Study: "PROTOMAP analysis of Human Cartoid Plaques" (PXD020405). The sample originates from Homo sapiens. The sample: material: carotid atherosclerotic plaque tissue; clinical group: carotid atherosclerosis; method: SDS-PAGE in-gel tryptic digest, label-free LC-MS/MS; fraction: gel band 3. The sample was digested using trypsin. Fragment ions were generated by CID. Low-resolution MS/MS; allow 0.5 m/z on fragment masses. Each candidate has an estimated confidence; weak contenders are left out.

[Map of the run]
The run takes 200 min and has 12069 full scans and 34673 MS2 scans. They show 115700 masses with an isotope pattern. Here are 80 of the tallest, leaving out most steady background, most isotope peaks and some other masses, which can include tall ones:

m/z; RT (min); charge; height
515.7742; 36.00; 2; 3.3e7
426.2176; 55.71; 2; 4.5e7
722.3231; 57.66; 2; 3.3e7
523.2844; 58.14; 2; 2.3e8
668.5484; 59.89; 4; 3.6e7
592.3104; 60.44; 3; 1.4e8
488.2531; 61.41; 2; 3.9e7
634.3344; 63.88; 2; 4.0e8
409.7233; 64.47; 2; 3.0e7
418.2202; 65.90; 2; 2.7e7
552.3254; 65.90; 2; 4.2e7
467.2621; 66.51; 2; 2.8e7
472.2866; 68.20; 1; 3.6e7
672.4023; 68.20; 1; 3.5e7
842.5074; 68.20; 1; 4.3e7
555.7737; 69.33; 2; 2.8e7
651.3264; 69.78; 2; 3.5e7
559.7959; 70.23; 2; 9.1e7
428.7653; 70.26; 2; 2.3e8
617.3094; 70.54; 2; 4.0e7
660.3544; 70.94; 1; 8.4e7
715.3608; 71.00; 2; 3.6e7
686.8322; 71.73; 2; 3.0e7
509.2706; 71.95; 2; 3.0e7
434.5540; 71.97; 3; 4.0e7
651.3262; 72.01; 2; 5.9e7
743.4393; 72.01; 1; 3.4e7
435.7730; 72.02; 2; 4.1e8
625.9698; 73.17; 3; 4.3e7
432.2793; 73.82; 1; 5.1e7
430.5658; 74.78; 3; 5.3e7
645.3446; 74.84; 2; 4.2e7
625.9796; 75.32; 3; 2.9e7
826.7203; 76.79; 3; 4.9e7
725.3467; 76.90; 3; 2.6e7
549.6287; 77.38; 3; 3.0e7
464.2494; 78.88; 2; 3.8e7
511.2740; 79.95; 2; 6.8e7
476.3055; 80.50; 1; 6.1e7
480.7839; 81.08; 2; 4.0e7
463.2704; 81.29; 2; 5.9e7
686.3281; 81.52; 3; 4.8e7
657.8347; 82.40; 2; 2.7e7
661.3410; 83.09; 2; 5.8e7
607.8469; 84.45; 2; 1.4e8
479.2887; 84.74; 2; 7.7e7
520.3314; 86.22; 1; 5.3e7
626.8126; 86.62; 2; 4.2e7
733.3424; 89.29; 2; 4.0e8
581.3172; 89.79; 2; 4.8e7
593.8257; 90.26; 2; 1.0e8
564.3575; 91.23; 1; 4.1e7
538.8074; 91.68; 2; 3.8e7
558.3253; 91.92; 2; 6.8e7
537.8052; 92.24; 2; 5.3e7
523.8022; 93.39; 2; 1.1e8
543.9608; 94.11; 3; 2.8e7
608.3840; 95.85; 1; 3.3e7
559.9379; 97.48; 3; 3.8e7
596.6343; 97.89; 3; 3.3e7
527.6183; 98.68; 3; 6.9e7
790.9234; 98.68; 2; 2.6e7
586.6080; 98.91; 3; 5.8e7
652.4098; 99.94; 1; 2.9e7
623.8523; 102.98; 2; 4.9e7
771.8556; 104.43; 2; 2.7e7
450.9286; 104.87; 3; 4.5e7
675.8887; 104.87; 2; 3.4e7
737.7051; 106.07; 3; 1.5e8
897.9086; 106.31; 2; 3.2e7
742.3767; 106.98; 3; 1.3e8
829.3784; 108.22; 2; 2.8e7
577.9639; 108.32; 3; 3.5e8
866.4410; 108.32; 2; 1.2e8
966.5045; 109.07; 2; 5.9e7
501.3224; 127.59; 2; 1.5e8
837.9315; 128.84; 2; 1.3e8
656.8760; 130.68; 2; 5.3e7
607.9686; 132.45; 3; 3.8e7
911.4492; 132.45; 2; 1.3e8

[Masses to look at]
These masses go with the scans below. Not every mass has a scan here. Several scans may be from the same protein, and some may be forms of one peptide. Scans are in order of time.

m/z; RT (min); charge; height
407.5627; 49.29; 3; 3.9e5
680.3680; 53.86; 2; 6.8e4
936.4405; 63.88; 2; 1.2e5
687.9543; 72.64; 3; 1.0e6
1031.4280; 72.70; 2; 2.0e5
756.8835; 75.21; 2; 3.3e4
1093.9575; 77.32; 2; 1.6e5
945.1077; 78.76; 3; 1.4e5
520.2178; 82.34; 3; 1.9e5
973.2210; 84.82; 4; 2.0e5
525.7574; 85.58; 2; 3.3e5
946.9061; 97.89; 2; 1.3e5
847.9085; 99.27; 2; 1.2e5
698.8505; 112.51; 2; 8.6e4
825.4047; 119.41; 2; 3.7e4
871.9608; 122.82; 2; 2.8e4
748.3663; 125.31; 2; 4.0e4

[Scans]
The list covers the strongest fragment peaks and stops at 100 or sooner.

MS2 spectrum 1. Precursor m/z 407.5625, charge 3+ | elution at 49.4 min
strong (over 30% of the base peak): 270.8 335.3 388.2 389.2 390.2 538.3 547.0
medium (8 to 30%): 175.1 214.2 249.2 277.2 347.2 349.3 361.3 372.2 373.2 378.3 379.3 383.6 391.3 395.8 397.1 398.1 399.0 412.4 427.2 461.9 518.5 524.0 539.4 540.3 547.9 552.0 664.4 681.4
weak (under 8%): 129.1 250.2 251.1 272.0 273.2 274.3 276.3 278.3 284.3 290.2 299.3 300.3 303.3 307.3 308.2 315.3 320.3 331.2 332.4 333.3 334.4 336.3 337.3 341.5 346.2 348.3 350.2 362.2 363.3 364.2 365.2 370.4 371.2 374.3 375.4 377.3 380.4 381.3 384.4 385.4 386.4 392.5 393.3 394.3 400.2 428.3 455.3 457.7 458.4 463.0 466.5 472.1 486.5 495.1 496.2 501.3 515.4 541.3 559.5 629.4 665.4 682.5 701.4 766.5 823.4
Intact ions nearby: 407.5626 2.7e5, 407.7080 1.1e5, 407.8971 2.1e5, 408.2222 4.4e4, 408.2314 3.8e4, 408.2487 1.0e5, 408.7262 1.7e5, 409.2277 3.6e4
Marked peaks:
y1+ +R 175.1
y2+ +D 290.2
y3+ +H 427.2
y3++ 214.2
y4+ +L 540.3
y4++ 270.8
y5++ +E 335.3
y6+ +P 766.5
y6++ 383.6
y7+ +G 823.4
y7++ 412.4
y8++ +V 461.9
y9++ +L 518.5
y10++ +G 547.0
b3+ +KGL 299.3
b5+ +VG 455.3
b7+ +PE 681.4
b8++ +L 398.1
b10++ +HD 524.0
b7-NH3+ 664.4
y3+ isotope 428.3
y4+ isotope 541.3
b7-NH3+ isotope 665.4
b7+ isotope 682.5
Rank 1: KGLVGPELHDR, confident, 99%
Protein: Plectin (PLEC, Q15149)

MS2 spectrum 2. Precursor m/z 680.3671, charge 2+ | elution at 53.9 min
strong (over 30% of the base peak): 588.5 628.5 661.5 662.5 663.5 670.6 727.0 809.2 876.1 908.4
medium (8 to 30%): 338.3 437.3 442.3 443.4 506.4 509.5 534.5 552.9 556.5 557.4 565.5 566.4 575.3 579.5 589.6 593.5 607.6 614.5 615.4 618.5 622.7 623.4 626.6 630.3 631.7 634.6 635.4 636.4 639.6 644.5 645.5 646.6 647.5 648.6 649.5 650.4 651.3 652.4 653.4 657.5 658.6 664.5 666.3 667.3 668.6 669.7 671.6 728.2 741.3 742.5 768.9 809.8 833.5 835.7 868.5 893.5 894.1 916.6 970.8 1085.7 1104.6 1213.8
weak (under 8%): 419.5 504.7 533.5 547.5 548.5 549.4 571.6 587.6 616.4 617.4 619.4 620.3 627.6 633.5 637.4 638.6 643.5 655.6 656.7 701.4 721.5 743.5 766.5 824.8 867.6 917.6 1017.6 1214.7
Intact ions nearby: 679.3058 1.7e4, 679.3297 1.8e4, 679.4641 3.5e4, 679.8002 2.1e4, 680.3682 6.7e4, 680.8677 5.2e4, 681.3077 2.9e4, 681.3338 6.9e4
Marked peaks:
y5+ 614.5
y6+ +K 742.5
y7+ +C(pam) 916.6
y8+ +T 1017.6
y8++ 509.5
y9+ +S 1104.6
y9++ 552.9
y10++ +A 588.5
b10+ 1085.7
b11+ +Q 1213.8
y5+ isotope 615.4
y6+ isotope 743.5
y7+ isotope 917.6
b11+ isotope 1214.7
Rank 1: ALASTC(pam)KPELQK, possible, 40%
Protein: Protein Niban 1 (NIBAN1, Q9BZQ8), if the peptide is right

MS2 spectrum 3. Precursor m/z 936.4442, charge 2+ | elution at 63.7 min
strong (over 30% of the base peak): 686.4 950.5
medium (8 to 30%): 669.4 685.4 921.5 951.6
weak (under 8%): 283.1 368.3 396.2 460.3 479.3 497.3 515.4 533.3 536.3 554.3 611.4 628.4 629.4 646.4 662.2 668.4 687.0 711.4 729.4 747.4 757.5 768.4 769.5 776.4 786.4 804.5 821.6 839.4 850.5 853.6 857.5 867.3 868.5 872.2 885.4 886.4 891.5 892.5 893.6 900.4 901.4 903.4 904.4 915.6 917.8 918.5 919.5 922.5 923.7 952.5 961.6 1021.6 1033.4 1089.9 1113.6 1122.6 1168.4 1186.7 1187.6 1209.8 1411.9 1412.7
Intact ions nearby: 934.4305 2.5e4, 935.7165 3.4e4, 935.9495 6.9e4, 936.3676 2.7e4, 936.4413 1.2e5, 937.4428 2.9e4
Marked peaks:
y4+ 460.3
y6+ +PQ 685.4
y9+ +PPA 950.5
y10+ +A 1021.6
b9+ 921.5
b12+ +PPA 1186.7
y6-NH3+ 668.4
b9-H2O+ 903.4
b9+ isotope 922.5
y9+ isotope 951.6
b12+ isotope 1187.6
Rank 1: ALQDM(ox)SSTAPPAPQPSTR with an M+1 precursor, probable, 85%
Protein: Phosphatidylinositol 3,4,5-trisphosphate 5-phosphatase 2 (INPPL1, O15357)

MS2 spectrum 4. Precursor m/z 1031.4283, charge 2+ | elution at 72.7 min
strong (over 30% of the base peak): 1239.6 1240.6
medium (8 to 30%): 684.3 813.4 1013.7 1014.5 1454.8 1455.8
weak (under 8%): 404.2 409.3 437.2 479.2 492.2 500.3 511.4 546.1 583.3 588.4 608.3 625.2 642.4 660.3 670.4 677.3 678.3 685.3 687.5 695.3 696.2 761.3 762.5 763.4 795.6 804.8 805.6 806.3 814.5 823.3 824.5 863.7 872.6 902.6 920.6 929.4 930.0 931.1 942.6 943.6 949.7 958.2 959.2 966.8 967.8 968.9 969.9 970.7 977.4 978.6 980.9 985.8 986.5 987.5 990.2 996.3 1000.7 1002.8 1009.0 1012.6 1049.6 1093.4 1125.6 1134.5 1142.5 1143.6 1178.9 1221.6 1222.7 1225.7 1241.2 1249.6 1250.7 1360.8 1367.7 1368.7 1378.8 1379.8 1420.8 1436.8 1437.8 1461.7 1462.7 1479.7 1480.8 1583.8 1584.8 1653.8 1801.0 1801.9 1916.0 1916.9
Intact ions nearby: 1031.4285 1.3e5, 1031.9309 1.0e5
Marked peaks:
y3+ +FDK 409.3
y4+ +C(pam) 583.3
y5+ +T 684.3
y6+ +E 813.4
y7+ +E 942.6
y8+ +A 1013.7
y9+ +E 1142.5
y10+ +P 1239.6
y11+ +K 1367.7
y12+ +S 1454.8
y13+ +E 1583.8
y14++ +C(cam) 872.6
b4+ 479.2
b5+ +E 608.3
b6+ +S 695.3
b7+ +K 823.3
b8+ +P 920.6
b9+ +E 1049.6
b11+ +AE 1249.6
b12+ +E 1378.8
b13+ +T 1479.7
b14+ +C(pam) 1653.8
b15+ +F 1801.0
b16+ +D 1916.0
y12-H2O+ 1436.8
b6-H2O+ 677.3
b6-NH3+ 678.3
b7-NH3+ 806.3
b13-H2O+ 1461.7
y5+ isotope 685.3
b6+ isotope 696.2
y6+ isotope 814.5
b7+ isotope 824.5
y7+ isotope 943.6
y8+ isotope 1014.5
y9+ isotope 1143.6
y10+ isotope 1240.6
b11+ isotope 1250.7
y11+ isotope 1368.7
b12+ isotope 1379.8
y12+ isotope 1455.8
b13+ isotope 1480.8
y13+ isotope 1584.8
b15+ isotope 1801.9
b16+ isotope 1916.9
Rank 1: GFNC(cam)ESKPEAEETC(pam)FDK, probable, 90%
Protein: Fibronectin (FN1, P02751)

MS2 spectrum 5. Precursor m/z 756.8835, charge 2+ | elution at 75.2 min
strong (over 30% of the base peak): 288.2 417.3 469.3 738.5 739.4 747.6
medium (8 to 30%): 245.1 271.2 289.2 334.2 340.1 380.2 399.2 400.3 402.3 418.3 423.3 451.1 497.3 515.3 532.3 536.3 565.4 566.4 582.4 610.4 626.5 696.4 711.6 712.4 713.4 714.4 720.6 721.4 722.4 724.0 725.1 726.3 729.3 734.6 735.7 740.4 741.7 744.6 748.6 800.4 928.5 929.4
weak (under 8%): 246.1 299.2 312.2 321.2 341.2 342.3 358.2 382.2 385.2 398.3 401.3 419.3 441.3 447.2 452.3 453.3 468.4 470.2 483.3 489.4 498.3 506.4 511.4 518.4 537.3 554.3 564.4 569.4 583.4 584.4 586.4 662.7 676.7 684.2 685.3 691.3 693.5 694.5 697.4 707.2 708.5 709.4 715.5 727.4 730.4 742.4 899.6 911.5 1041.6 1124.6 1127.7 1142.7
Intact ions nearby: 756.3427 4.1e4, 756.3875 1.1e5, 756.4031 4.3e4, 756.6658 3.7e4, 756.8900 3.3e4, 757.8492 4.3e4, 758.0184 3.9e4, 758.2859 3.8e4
Marked peaks:
y3+ +SSK 321.2
y4+ +F 468.4
y5+ +T 569.4
y6+ +G 626.5
y7+ +S 713.4
y8+ +S 800.4
y9+ +Q 928.5
y10+ +I 1041.6
y11+ +T 1142.7
b3+ +AAQ 271.2
b7+ 712.4
y7-NH3+ 696.4
y9-NH3+ 911.5
y11-H2O+ 1124.6
a4+ 342.3
parent-H2O++ 747.6
y9+ isotope 929.4
Rank 1: AAQVTIQSSGTFSSK with an M+1 precursor, likely, 70%
Protein: Alpha-2-macroglobulin (A2M, P01023), if the peptide is right

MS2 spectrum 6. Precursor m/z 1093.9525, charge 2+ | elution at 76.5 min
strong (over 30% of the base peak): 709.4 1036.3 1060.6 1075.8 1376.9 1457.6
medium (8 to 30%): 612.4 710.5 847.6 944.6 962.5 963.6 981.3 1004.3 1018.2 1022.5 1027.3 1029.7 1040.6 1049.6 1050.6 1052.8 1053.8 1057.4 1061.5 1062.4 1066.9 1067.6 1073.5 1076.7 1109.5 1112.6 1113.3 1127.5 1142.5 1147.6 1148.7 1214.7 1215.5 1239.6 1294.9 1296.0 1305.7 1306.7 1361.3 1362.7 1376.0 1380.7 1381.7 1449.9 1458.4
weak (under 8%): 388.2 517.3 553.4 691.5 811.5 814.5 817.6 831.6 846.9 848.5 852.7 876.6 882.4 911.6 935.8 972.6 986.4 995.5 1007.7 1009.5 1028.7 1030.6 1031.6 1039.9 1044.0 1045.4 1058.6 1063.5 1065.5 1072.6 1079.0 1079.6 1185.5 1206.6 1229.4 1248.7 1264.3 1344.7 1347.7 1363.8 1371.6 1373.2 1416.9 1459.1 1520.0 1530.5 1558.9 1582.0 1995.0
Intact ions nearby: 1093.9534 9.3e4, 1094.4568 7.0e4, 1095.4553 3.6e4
Marked peaks:
y6+ 612.4
y7+ +P 709.4
y8+ +S(ph) 876.6
y9+ +S 963.6
y10+ +P 1060.6
y11+ +S 1147.6
y12+ +T 1248.7
y13+ +G 1305.7
y19++ 1029.7
b7+ 882.4
b9+ +GT 1040.6
b10+ +S 1127.5
y7-H2O+ 691.5
y10-H3PO4+ 962.5
y11-H3PO4+ 1049.6
b9-H2O+ 1022.5
b10-H2O+ 1109.5
b11-H2O+ 1206.6
b13-H3PO4+ 1380.7
y7+ isotope 710.5
y10+ isotope 1061.5
y11+ isotope 1148.7
y13+ isotope 1306.7
b13-H3PO4+ isotope 1381.7
Rank 1: EAFEEM(ox)EGTSPSS(ph)PPPSGVR, probable, 90% / EAFEEM(ox)EGTSPS(ph)SPPPSGVR, unlikely, 10%
The fragments leave the site open.
Protein: Tensin-1 (TNS1, Q9HBL0)

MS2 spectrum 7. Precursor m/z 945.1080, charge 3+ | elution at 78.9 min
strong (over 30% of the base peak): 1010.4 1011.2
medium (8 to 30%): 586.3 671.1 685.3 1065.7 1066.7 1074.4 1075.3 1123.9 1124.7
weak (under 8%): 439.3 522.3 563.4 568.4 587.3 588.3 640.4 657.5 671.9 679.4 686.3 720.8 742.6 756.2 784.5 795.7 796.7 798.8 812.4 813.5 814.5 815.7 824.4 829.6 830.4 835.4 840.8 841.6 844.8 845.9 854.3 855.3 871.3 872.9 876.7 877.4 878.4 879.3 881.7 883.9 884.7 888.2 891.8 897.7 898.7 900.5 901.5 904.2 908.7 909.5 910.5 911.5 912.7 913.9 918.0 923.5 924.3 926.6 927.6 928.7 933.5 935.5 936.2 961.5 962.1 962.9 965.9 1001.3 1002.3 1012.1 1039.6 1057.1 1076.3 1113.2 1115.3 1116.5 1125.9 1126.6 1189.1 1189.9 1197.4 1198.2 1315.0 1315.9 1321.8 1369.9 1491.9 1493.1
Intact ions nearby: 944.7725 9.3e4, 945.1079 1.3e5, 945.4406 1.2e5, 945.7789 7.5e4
Marked peaks:
y7+ 813.5
y8+ +P 910.5
y13++ 720.8
y18++ 962.1
y19++ +P 1010.4
y20++ +Q 1074.4
y21++ +V 1123.9
y22++ +M 1189.9
b8+ 911.5
y20-H2O++ 1065.7
b8+ isotope 912.7
Rank 1: QAQQMVQPQSPVAVSQ(deam)SKPGC(cam)YDNGK, likely, 75% / QAQQMVQPQSPVAVSQSKPGC(cam)YDN(deam)GK, unlikely, 15%
The fragments leave the site open.
Protein: Fibronectin (FN1, P02751)

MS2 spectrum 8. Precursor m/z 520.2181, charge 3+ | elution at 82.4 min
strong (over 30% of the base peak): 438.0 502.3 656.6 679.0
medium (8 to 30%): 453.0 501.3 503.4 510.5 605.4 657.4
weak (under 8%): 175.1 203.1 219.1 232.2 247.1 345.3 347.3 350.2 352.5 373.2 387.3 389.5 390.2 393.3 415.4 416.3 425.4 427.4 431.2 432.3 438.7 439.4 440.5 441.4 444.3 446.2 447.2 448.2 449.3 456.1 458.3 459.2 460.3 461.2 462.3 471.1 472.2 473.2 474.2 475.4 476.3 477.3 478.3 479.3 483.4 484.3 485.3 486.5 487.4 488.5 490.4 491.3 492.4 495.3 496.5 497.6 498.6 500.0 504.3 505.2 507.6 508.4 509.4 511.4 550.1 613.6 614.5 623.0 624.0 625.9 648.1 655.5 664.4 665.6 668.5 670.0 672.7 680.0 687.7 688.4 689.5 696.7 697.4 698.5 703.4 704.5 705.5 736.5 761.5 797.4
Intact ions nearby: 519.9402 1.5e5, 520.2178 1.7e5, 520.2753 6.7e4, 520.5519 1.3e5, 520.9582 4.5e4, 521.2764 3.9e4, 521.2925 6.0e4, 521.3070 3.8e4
Marked peaks:
y2+ +GR 232.2
y4+ +KD 475.4
y9++ 605.4
y10++ +F 679.0
y10+++ 453.0
Rank 1: SDFC(cam)WC(pam)VDKDGR, probable, 90%
Protein: Nidogen-2 (NID2, Q14112)

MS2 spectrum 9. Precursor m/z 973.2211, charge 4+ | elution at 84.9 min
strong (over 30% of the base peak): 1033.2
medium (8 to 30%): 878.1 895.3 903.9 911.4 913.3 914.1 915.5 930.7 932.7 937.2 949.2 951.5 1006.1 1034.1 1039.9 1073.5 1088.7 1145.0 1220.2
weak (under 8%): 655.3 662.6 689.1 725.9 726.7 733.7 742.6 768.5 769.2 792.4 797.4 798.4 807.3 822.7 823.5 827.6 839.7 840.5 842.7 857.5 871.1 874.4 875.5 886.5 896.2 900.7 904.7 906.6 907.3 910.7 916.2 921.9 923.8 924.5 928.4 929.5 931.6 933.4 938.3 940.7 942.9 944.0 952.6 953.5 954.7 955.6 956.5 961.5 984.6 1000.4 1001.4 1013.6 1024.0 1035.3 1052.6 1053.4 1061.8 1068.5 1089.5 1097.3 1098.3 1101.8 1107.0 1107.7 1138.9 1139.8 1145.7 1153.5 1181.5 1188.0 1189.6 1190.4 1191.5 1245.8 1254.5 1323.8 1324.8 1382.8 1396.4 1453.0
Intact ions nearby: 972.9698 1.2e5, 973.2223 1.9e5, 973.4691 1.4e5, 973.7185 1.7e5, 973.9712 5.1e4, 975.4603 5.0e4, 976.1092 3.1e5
Marked peaks:
y16++ 878.1
y18++ +AA 949.2
y20++ +PA 1033.2
y29+++ 1006.1
y30+++ +T 1039.9
y31+++ +T 1073.5
y33+++ +NT 1145.0
y35+++ +PQ 1220.2
b9+ 874.4
b18++ or y17++ 913.3
Rank 1: GSSPQNTTTPKPSVEGQQPAAAAAC(cam)EPVDHAQSESILK with an M+1 precursor, probable, 85%
Protein: Inverted formin-2 (INF2, Q27J81)

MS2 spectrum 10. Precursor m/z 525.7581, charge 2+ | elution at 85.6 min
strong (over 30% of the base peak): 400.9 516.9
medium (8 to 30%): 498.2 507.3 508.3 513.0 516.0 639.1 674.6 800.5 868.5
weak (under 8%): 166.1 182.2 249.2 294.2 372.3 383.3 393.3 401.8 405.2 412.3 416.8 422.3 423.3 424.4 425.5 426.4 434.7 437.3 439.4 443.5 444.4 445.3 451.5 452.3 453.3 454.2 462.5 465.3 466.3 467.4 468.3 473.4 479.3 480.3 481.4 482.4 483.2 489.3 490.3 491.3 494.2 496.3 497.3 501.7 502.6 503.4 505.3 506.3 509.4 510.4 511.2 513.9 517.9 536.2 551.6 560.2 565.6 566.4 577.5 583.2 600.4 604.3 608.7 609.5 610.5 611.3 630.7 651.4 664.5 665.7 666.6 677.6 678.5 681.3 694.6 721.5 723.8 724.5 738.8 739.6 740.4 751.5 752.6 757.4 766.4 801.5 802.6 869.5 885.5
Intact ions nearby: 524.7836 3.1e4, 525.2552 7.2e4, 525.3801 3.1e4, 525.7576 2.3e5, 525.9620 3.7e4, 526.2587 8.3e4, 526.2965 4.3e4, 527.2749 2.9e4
Marked peaks:
y2+ +KF 294.2
y3+ +E 423.3
y4+ +I 536.2
y5+ +D 651.4
y6+ +D 766.4
b7+ 757.4
b5-NH3+ 498.2
b6-NH3+ 611.3
b7-NH3+ 740.4
b8-NH3+ 868.5
parent-H2O++ 516.9
y3+ isotope 424.4
b8-NH3+ isotope 869.5
Rank 1: QGVDDIEKF, confident, 99%
Protein: Microtubule-associated protein 1B (MAP1B, P46821)

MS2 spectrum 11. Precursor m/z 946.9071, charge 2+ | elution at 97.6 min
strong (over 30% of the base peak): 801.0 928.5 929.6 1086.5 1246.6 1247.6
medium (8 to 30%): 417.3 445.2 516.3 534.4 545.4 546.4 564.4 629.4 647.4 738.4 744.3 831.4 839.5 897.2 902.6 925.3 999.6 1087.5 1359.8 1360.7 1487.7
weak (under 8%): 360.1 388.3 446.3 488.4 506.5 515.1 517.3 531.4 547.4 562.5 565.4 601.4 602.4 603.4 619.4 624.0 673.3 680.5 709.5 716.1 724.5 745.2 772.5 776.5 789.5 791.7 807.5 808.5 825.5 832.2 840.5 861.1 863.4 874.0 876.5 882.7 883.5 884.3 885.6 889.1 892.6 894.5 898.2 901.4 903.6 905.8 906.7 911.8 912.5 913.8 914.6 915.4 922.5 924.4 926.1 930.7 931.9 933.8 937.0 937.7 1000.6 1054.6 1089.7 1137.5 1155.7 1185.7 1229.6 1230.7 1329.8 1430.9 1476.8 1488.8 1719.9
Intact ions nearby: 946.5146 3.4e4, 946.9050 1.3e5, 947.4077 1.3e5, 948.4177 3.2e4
Marked peaks:
y4+ 417.3
y5+ +F 564.4
y6+ +C(pam) 738.4
y7+ +T 839.5
y8+ +C(cam) 999.6
y9+ +S 1086.5
y10+ +C(cam) 1246.6
y11+ +I 1359.8
y11++ 680.5
y13+ +GA 1487.7
y13++ 744.3
y14++ +L 801.0
b5+ 534.4
b6+ +I 647.4
b7+ +C(cam) 807.5
b8+ +S 894.5
b9+ +C(cam) 1054.6
b10+ +T 1155.7
b11+ +C(pam) 1329.8
b12+ +F 1476.8
y5-H2O+ 546.4
y10-NH3+ 1229.6
b3-H2O+ 388.3
b5-H2O+ 516.3
b6-H2O+ 629.4
b7-H2O+ 789.5
b8-H2O+ 876.5
b10-H2O+ 1137.5
a6+ 619.4
b5-H2O+ isotope 517.3
y5+ isotope 565.4
y7+ isotope 840.5
y8+ isotope 1000.6
y9+ isotope 1087.5
y10-NH3+ isotope 1230.7
y10+ isotope 1247.6
y11+ isotope 1360.7
y13+ isotope 1488.8
Rank 1: EYLGAIC(cam)SC(cam)TC(pam)FGGQR, probable, 90%
Protein: Fibronectin (FN1, P02751)

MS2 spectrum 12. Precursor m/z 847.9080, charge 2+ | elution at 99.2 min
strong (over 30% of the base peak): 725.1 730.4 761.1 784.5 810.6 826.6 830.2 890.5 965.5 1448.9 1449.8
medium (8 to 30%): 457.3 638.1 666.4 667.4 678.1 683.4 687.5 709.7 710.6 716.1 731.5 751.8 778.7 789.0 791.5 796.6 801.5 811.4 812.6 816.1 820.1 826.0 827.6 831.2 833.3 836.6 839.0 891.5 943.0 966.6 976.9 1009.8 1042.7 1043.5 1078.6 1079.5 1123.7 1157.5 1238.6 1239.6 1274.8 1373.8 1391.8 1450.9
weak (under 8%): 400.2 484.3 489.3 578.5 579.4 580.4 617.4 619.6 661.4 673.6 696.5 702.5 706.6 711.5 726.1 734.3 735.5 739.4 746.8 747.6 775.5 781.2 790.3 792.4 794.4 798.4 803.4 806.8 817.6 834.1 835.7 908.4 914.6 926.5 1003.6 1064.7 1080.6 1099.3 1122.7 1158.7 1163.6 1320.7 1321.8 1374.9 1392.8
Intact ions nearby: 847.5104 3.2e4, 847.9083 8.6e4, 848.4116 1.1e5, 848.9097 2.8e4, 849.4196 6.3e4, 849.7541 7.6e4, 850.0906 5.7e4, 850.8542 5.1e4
Marked peaks:
y9+ 965.5
y10+ +L 1078.6
y11+ +C(cam) 1238.6
y13+ +PI 1448.9
y13++ 725.1
y14++ +M(ox) 798.4
b4+ 457.3
b5+ +C(cam) 617.4
b6+ +L 730.4
b8+ +PS 914.6
b9+ +K 1042.7
b10+ +D 1157.5
b11+ +Y 1320.7
b12+ +A 1391.8
b13++ +E 761.1
b14++ +V 810.6
b12-H2O+ 1373.8
a6+ 702.5
parent-H2O++ 839.0
b6+ isotope 731.5
y9+ isotope 966.6
b9+ isotope 1043.5
y11+ isotope 1239.6
b11+ isotope 1321.8
b12-H2O+ isotope 1374.9
b12+ isotope 1392.8
y13+ isotope 1449.8
Rank 1: VM(ox)PIC(cam)LPSKDYAEVG, confident, 98%
Protein: Haptoglobin (HP, P00738)

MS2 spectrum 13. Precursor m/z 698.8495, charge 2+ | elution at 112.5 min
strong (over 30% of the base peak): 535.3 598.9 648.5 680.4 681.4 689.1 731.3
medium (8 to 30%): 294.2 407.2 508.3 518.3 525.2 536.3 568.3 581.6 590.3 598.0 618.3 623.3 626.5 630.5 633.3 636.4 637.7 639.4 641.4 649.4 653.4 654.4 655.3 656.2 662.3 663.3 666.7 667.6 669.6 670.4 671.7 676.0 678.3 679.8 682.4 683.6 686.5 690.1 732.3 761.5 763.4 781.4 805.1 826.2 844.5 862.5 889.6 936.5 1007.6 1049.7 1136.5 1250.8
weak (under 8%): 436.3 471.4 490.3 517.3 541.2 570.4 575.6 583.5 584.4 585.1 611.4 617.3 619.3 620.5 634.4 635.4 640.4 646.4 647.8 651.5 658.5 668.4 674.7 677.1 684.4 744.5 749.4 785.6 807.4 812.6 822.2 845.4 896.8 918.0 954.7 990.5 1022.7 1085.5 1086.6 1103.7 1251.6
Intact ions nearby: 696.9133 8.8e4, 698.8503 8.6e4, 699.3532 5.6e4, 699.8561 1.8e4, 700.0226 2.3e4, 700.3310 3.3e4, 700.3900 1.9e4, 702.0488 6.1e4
Marked peaks:
y2+ +M(ox)K 294.2
y3+ +L 407.2
y4+ +Q 535.3
y5+ +L 648.5
y6+ +L 761.5
y7+ +Q 889.6
y8+ +C(cam) 1049.7
y9++ +F 598.9
b4+ 508.3
b5+ +Q 636.4
b6+ +L 749.4
b7+ +L 862.5
b8+ +Q 990.5
b9+ +L 1103.7
y4-H2O+ 517.3
y4-NH3+ 518.3
y6-NH3+ 744.5
b4-H2O+ 490.3
b5-H2O+ 618.3
b6-H2O+ 731.3
b7-H2O+ 844.5
b9-H2O+ 1085.5
y4+ isotope 536.3
y5+ isotope 649.4
Rank 1: EAFC(cam)QLLQLM(ox)K, confident, 99%
Protein: Phosphatidylinositol 3,4,5-trisphosphate 5-phosphatase 2 (INPPL1, O15357)

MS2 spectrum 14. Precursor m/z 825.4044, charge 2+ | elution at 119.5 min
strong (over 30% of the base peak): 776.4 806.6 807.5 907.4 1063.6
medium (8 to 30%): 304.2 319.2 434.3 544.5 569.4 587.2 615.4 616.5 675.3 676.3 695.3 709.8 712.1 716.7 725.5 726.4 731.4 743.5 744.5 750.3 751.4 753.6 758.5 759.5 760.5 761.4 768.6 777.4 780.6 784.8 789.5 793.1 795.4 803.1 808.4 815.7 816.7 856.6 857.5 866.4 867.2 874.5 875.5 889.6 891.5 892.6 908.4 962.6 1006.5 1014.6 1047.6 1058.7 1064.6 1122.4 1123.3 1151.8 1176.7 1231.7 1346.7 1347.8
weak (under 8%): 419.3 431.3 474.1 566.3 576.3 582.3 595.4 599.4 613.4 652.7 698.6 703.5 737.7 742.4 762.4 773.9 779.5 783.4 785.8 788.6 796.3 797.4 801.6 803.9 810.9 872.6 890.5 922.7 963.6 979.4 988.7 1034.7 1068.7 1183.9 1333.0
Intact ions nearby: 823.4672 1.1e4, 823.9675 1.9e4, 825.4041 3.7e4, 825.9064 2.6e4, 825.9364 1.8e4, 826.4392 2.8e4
Marked peaks:
y2+ +ER 304.2
y3+ +N(deam) 419.3
y6+ +PM(ox)L 776.4
y7+ +M 907.4
y8+ +V 1006.5
y9+ +G 1063.6
y10+ +I 1176.7
b5+ 587.2
b7+ +GV 743.5
b8+ +M 874.5
b11+ +PM(ox)L 1231.7
b12+ +N(deam) 1346.7
b5-H2O+ 569.4
b7-H2O+ 725.5
b7+ isotope 744.5
y6+ isotope 777.4
b8+ isotope 875.5
y7+ isotope 908.4
y9+ isotope 1064.6
b12+ isotope 1347.8
Rank 1: TMLQIGVMPM(ox)LN(deam)ER, likely, 75% / TMLQIGVMP(ox)MLN(deam)ER, unlikely, 25%
The fragments leave the site open.
Protein: Phospholipid transfer protein (PLTP, P55058)

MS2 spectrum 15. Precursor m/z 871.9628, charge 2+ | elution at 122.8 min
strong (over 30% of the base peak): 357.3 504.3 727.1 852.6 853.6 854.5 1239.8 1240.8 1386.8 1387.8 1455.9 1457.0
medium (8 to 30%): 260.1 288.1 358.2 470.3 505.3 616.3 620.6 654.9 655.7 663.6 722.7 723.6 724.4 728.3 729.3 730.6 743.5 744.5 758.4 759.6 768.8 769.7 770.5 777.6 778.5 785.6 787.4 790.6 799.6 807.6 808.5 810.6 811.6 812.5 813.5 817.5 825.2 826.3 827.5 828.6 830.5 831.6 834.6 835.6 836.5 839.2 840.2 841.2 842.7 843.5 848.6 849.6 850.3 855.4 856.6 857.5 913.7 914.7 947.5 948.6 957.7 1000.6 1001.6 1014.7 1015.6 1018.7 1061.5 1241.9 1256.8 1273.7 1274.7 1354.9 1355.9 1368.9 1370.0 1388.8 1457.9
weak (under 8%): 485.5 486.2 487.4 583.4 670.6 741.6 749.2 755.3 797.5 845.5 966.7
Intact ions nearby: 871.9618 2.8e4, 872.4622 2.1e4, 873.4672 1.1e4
Marked peaks:
y3+ +PLK 357.3
y4+ +L 470.3
y6+ +C(cam)L 743.5
y8+ +GL 913.7
y9+ +T 1014.7
y11+ +PQ 1239.8
y11++ 620.6
y12+ +D 1354.9
y13+ +T 1455.9
b2+ +C(pam)I 288.1
b4+ +TD 504.3
b7+ +PQT 830.5
b9+ +GL 1000.6
b11+ +C(cam)L 1273.7
b12+ +L 1386.8
b4-H2O+ 486.2
b7-H2O+ 812.5
y2+ or a2+ 260.1
y3+ isotope 358.2
b4+ isotope 505.3
y6+ isotope 744.5
y8+ isotope 914.7
y9+ isotope 1015.6
y11+ isotope 1240.8
b11+ isotope 1274.7
y12+ isotope 1355.9
b12+ isotope 1387.8
y13+ isotope 1457.0
Rank 1: C(pam)ITDPQTGLC(cam)LLPLK, likely, 75%
Protein: Plectin (PLEC, Q15149), if the peptide is right

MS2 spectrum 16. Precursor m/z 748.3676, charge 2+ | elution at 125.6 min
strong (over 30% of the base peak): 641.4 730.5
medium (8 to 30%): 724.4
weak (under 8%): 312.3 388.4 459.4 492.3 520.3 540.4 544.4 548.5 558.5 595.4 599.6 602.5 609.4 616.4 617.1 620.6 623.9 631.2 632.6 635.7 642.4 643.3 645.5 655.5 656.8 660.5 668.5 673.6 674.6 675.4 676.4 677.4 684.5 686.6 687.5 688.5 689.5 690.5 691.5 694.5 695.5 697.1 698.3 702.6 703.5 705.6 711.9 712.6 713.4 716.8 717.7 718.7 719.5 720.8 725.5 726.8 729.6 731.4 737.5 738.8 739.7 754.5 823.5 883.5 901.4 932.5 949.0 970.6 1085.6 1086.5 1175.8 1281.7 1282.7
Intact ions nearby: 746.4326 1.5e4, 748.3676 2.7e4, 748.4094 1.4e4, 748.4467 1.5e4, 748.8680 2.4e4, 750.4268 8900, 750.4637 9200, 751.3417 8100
Marked peaks:
y4+ 595.4
y5+ +E 724.4
y6+ +V 823.5
y7+ +F 970.6
y8+ +D 1085.6
y10+ +PV 1281.7
y10++ 641.4
b6-H2O+ 655.5
y5+ isotope 725.5
y8+ isotope 1086.5
y10+ isotope 1282.7
Rank 1: TLPVDFVEC(cam)LM(ox)R, confident, 99%
Protein: Formin-like protein 2 (FMNL2, Q96PY5) (or a close relative)

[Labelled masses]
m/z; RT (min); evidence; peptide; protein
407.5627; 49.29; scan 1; KGLVGPELHDR; PLEC
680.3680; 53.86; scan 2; ALASTC(pam)KPELQK (only a guess); NIBAN1, if the peptide is right
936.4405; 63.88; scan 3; ALQDM(ox)SSTAPPAPQPSTR with an M+1 precursor; INPPL1
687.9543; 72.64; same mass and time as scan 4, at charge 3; GFNC(cam)ESKPEAEETC(pam)FDK; FN1
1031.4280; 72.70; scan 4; GFNC(cam)ESKPEAEETC(pam)FDK; FN1
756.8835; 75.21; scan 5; AAQVTIQSSGTFSSK with an M+1 precursor (uncertain); A2M, if the peptide is right
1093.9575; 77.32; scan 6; EAFEEM(ox)EGTSPSS(ph)PPPSGVR (site uncertain); TNS1
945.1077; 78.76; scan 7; QAQQMVQPQSPVAVSQ(deam)SKPGC(cam)YDNGK (site uncertain); FN1
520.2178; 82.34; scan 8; SDFC(cam)WC(pam)VDKDGR; NID2
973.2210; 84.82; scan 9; GSSPQNTTTPKPSVEGQQPAAAAAC(cam)EPVDHAQSESILK with an M+1 precursor; INF2
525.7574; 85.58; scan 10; QGVDDIEKF; MAP1B
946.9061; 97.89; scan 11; EYLGAIC(cam)SC(cam)TC(pam)FGGQR; FN1
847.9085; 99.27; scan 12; VM(ox)PIC(cam)LPSKDYAEVG; HP
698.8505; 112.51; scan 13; EAFC(cam)QLLQLM(ox)K; INPPL1
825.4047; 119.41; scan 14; TMLQIGVMPM(ox)LN(deam)ER (site uncertain); PLTP
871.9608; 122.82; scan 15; C(pam)ITDPQTGLC(cam)LLPLK (uncertain); PLEC, if the peptide is right
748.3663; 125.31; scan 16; TLPVDFVEC(cam)LM(ox)R; FMNL2 (or a close relative)

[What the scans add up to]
- Scans 3 and 13: 2 peptides of Phosphatidylinositol 3,4,5-trisphosphate 5-phosphatase 2 (INPPL1, O15357). These scans cover residues 285-302 and 402-412 of its 1258 residues.
- Scans 4, 7 and 11: 3 peptides of Fibronectin (FN1, P02751). These scans cover residues 32-57, 84-100 and 2402-2417 of its 2477 residues.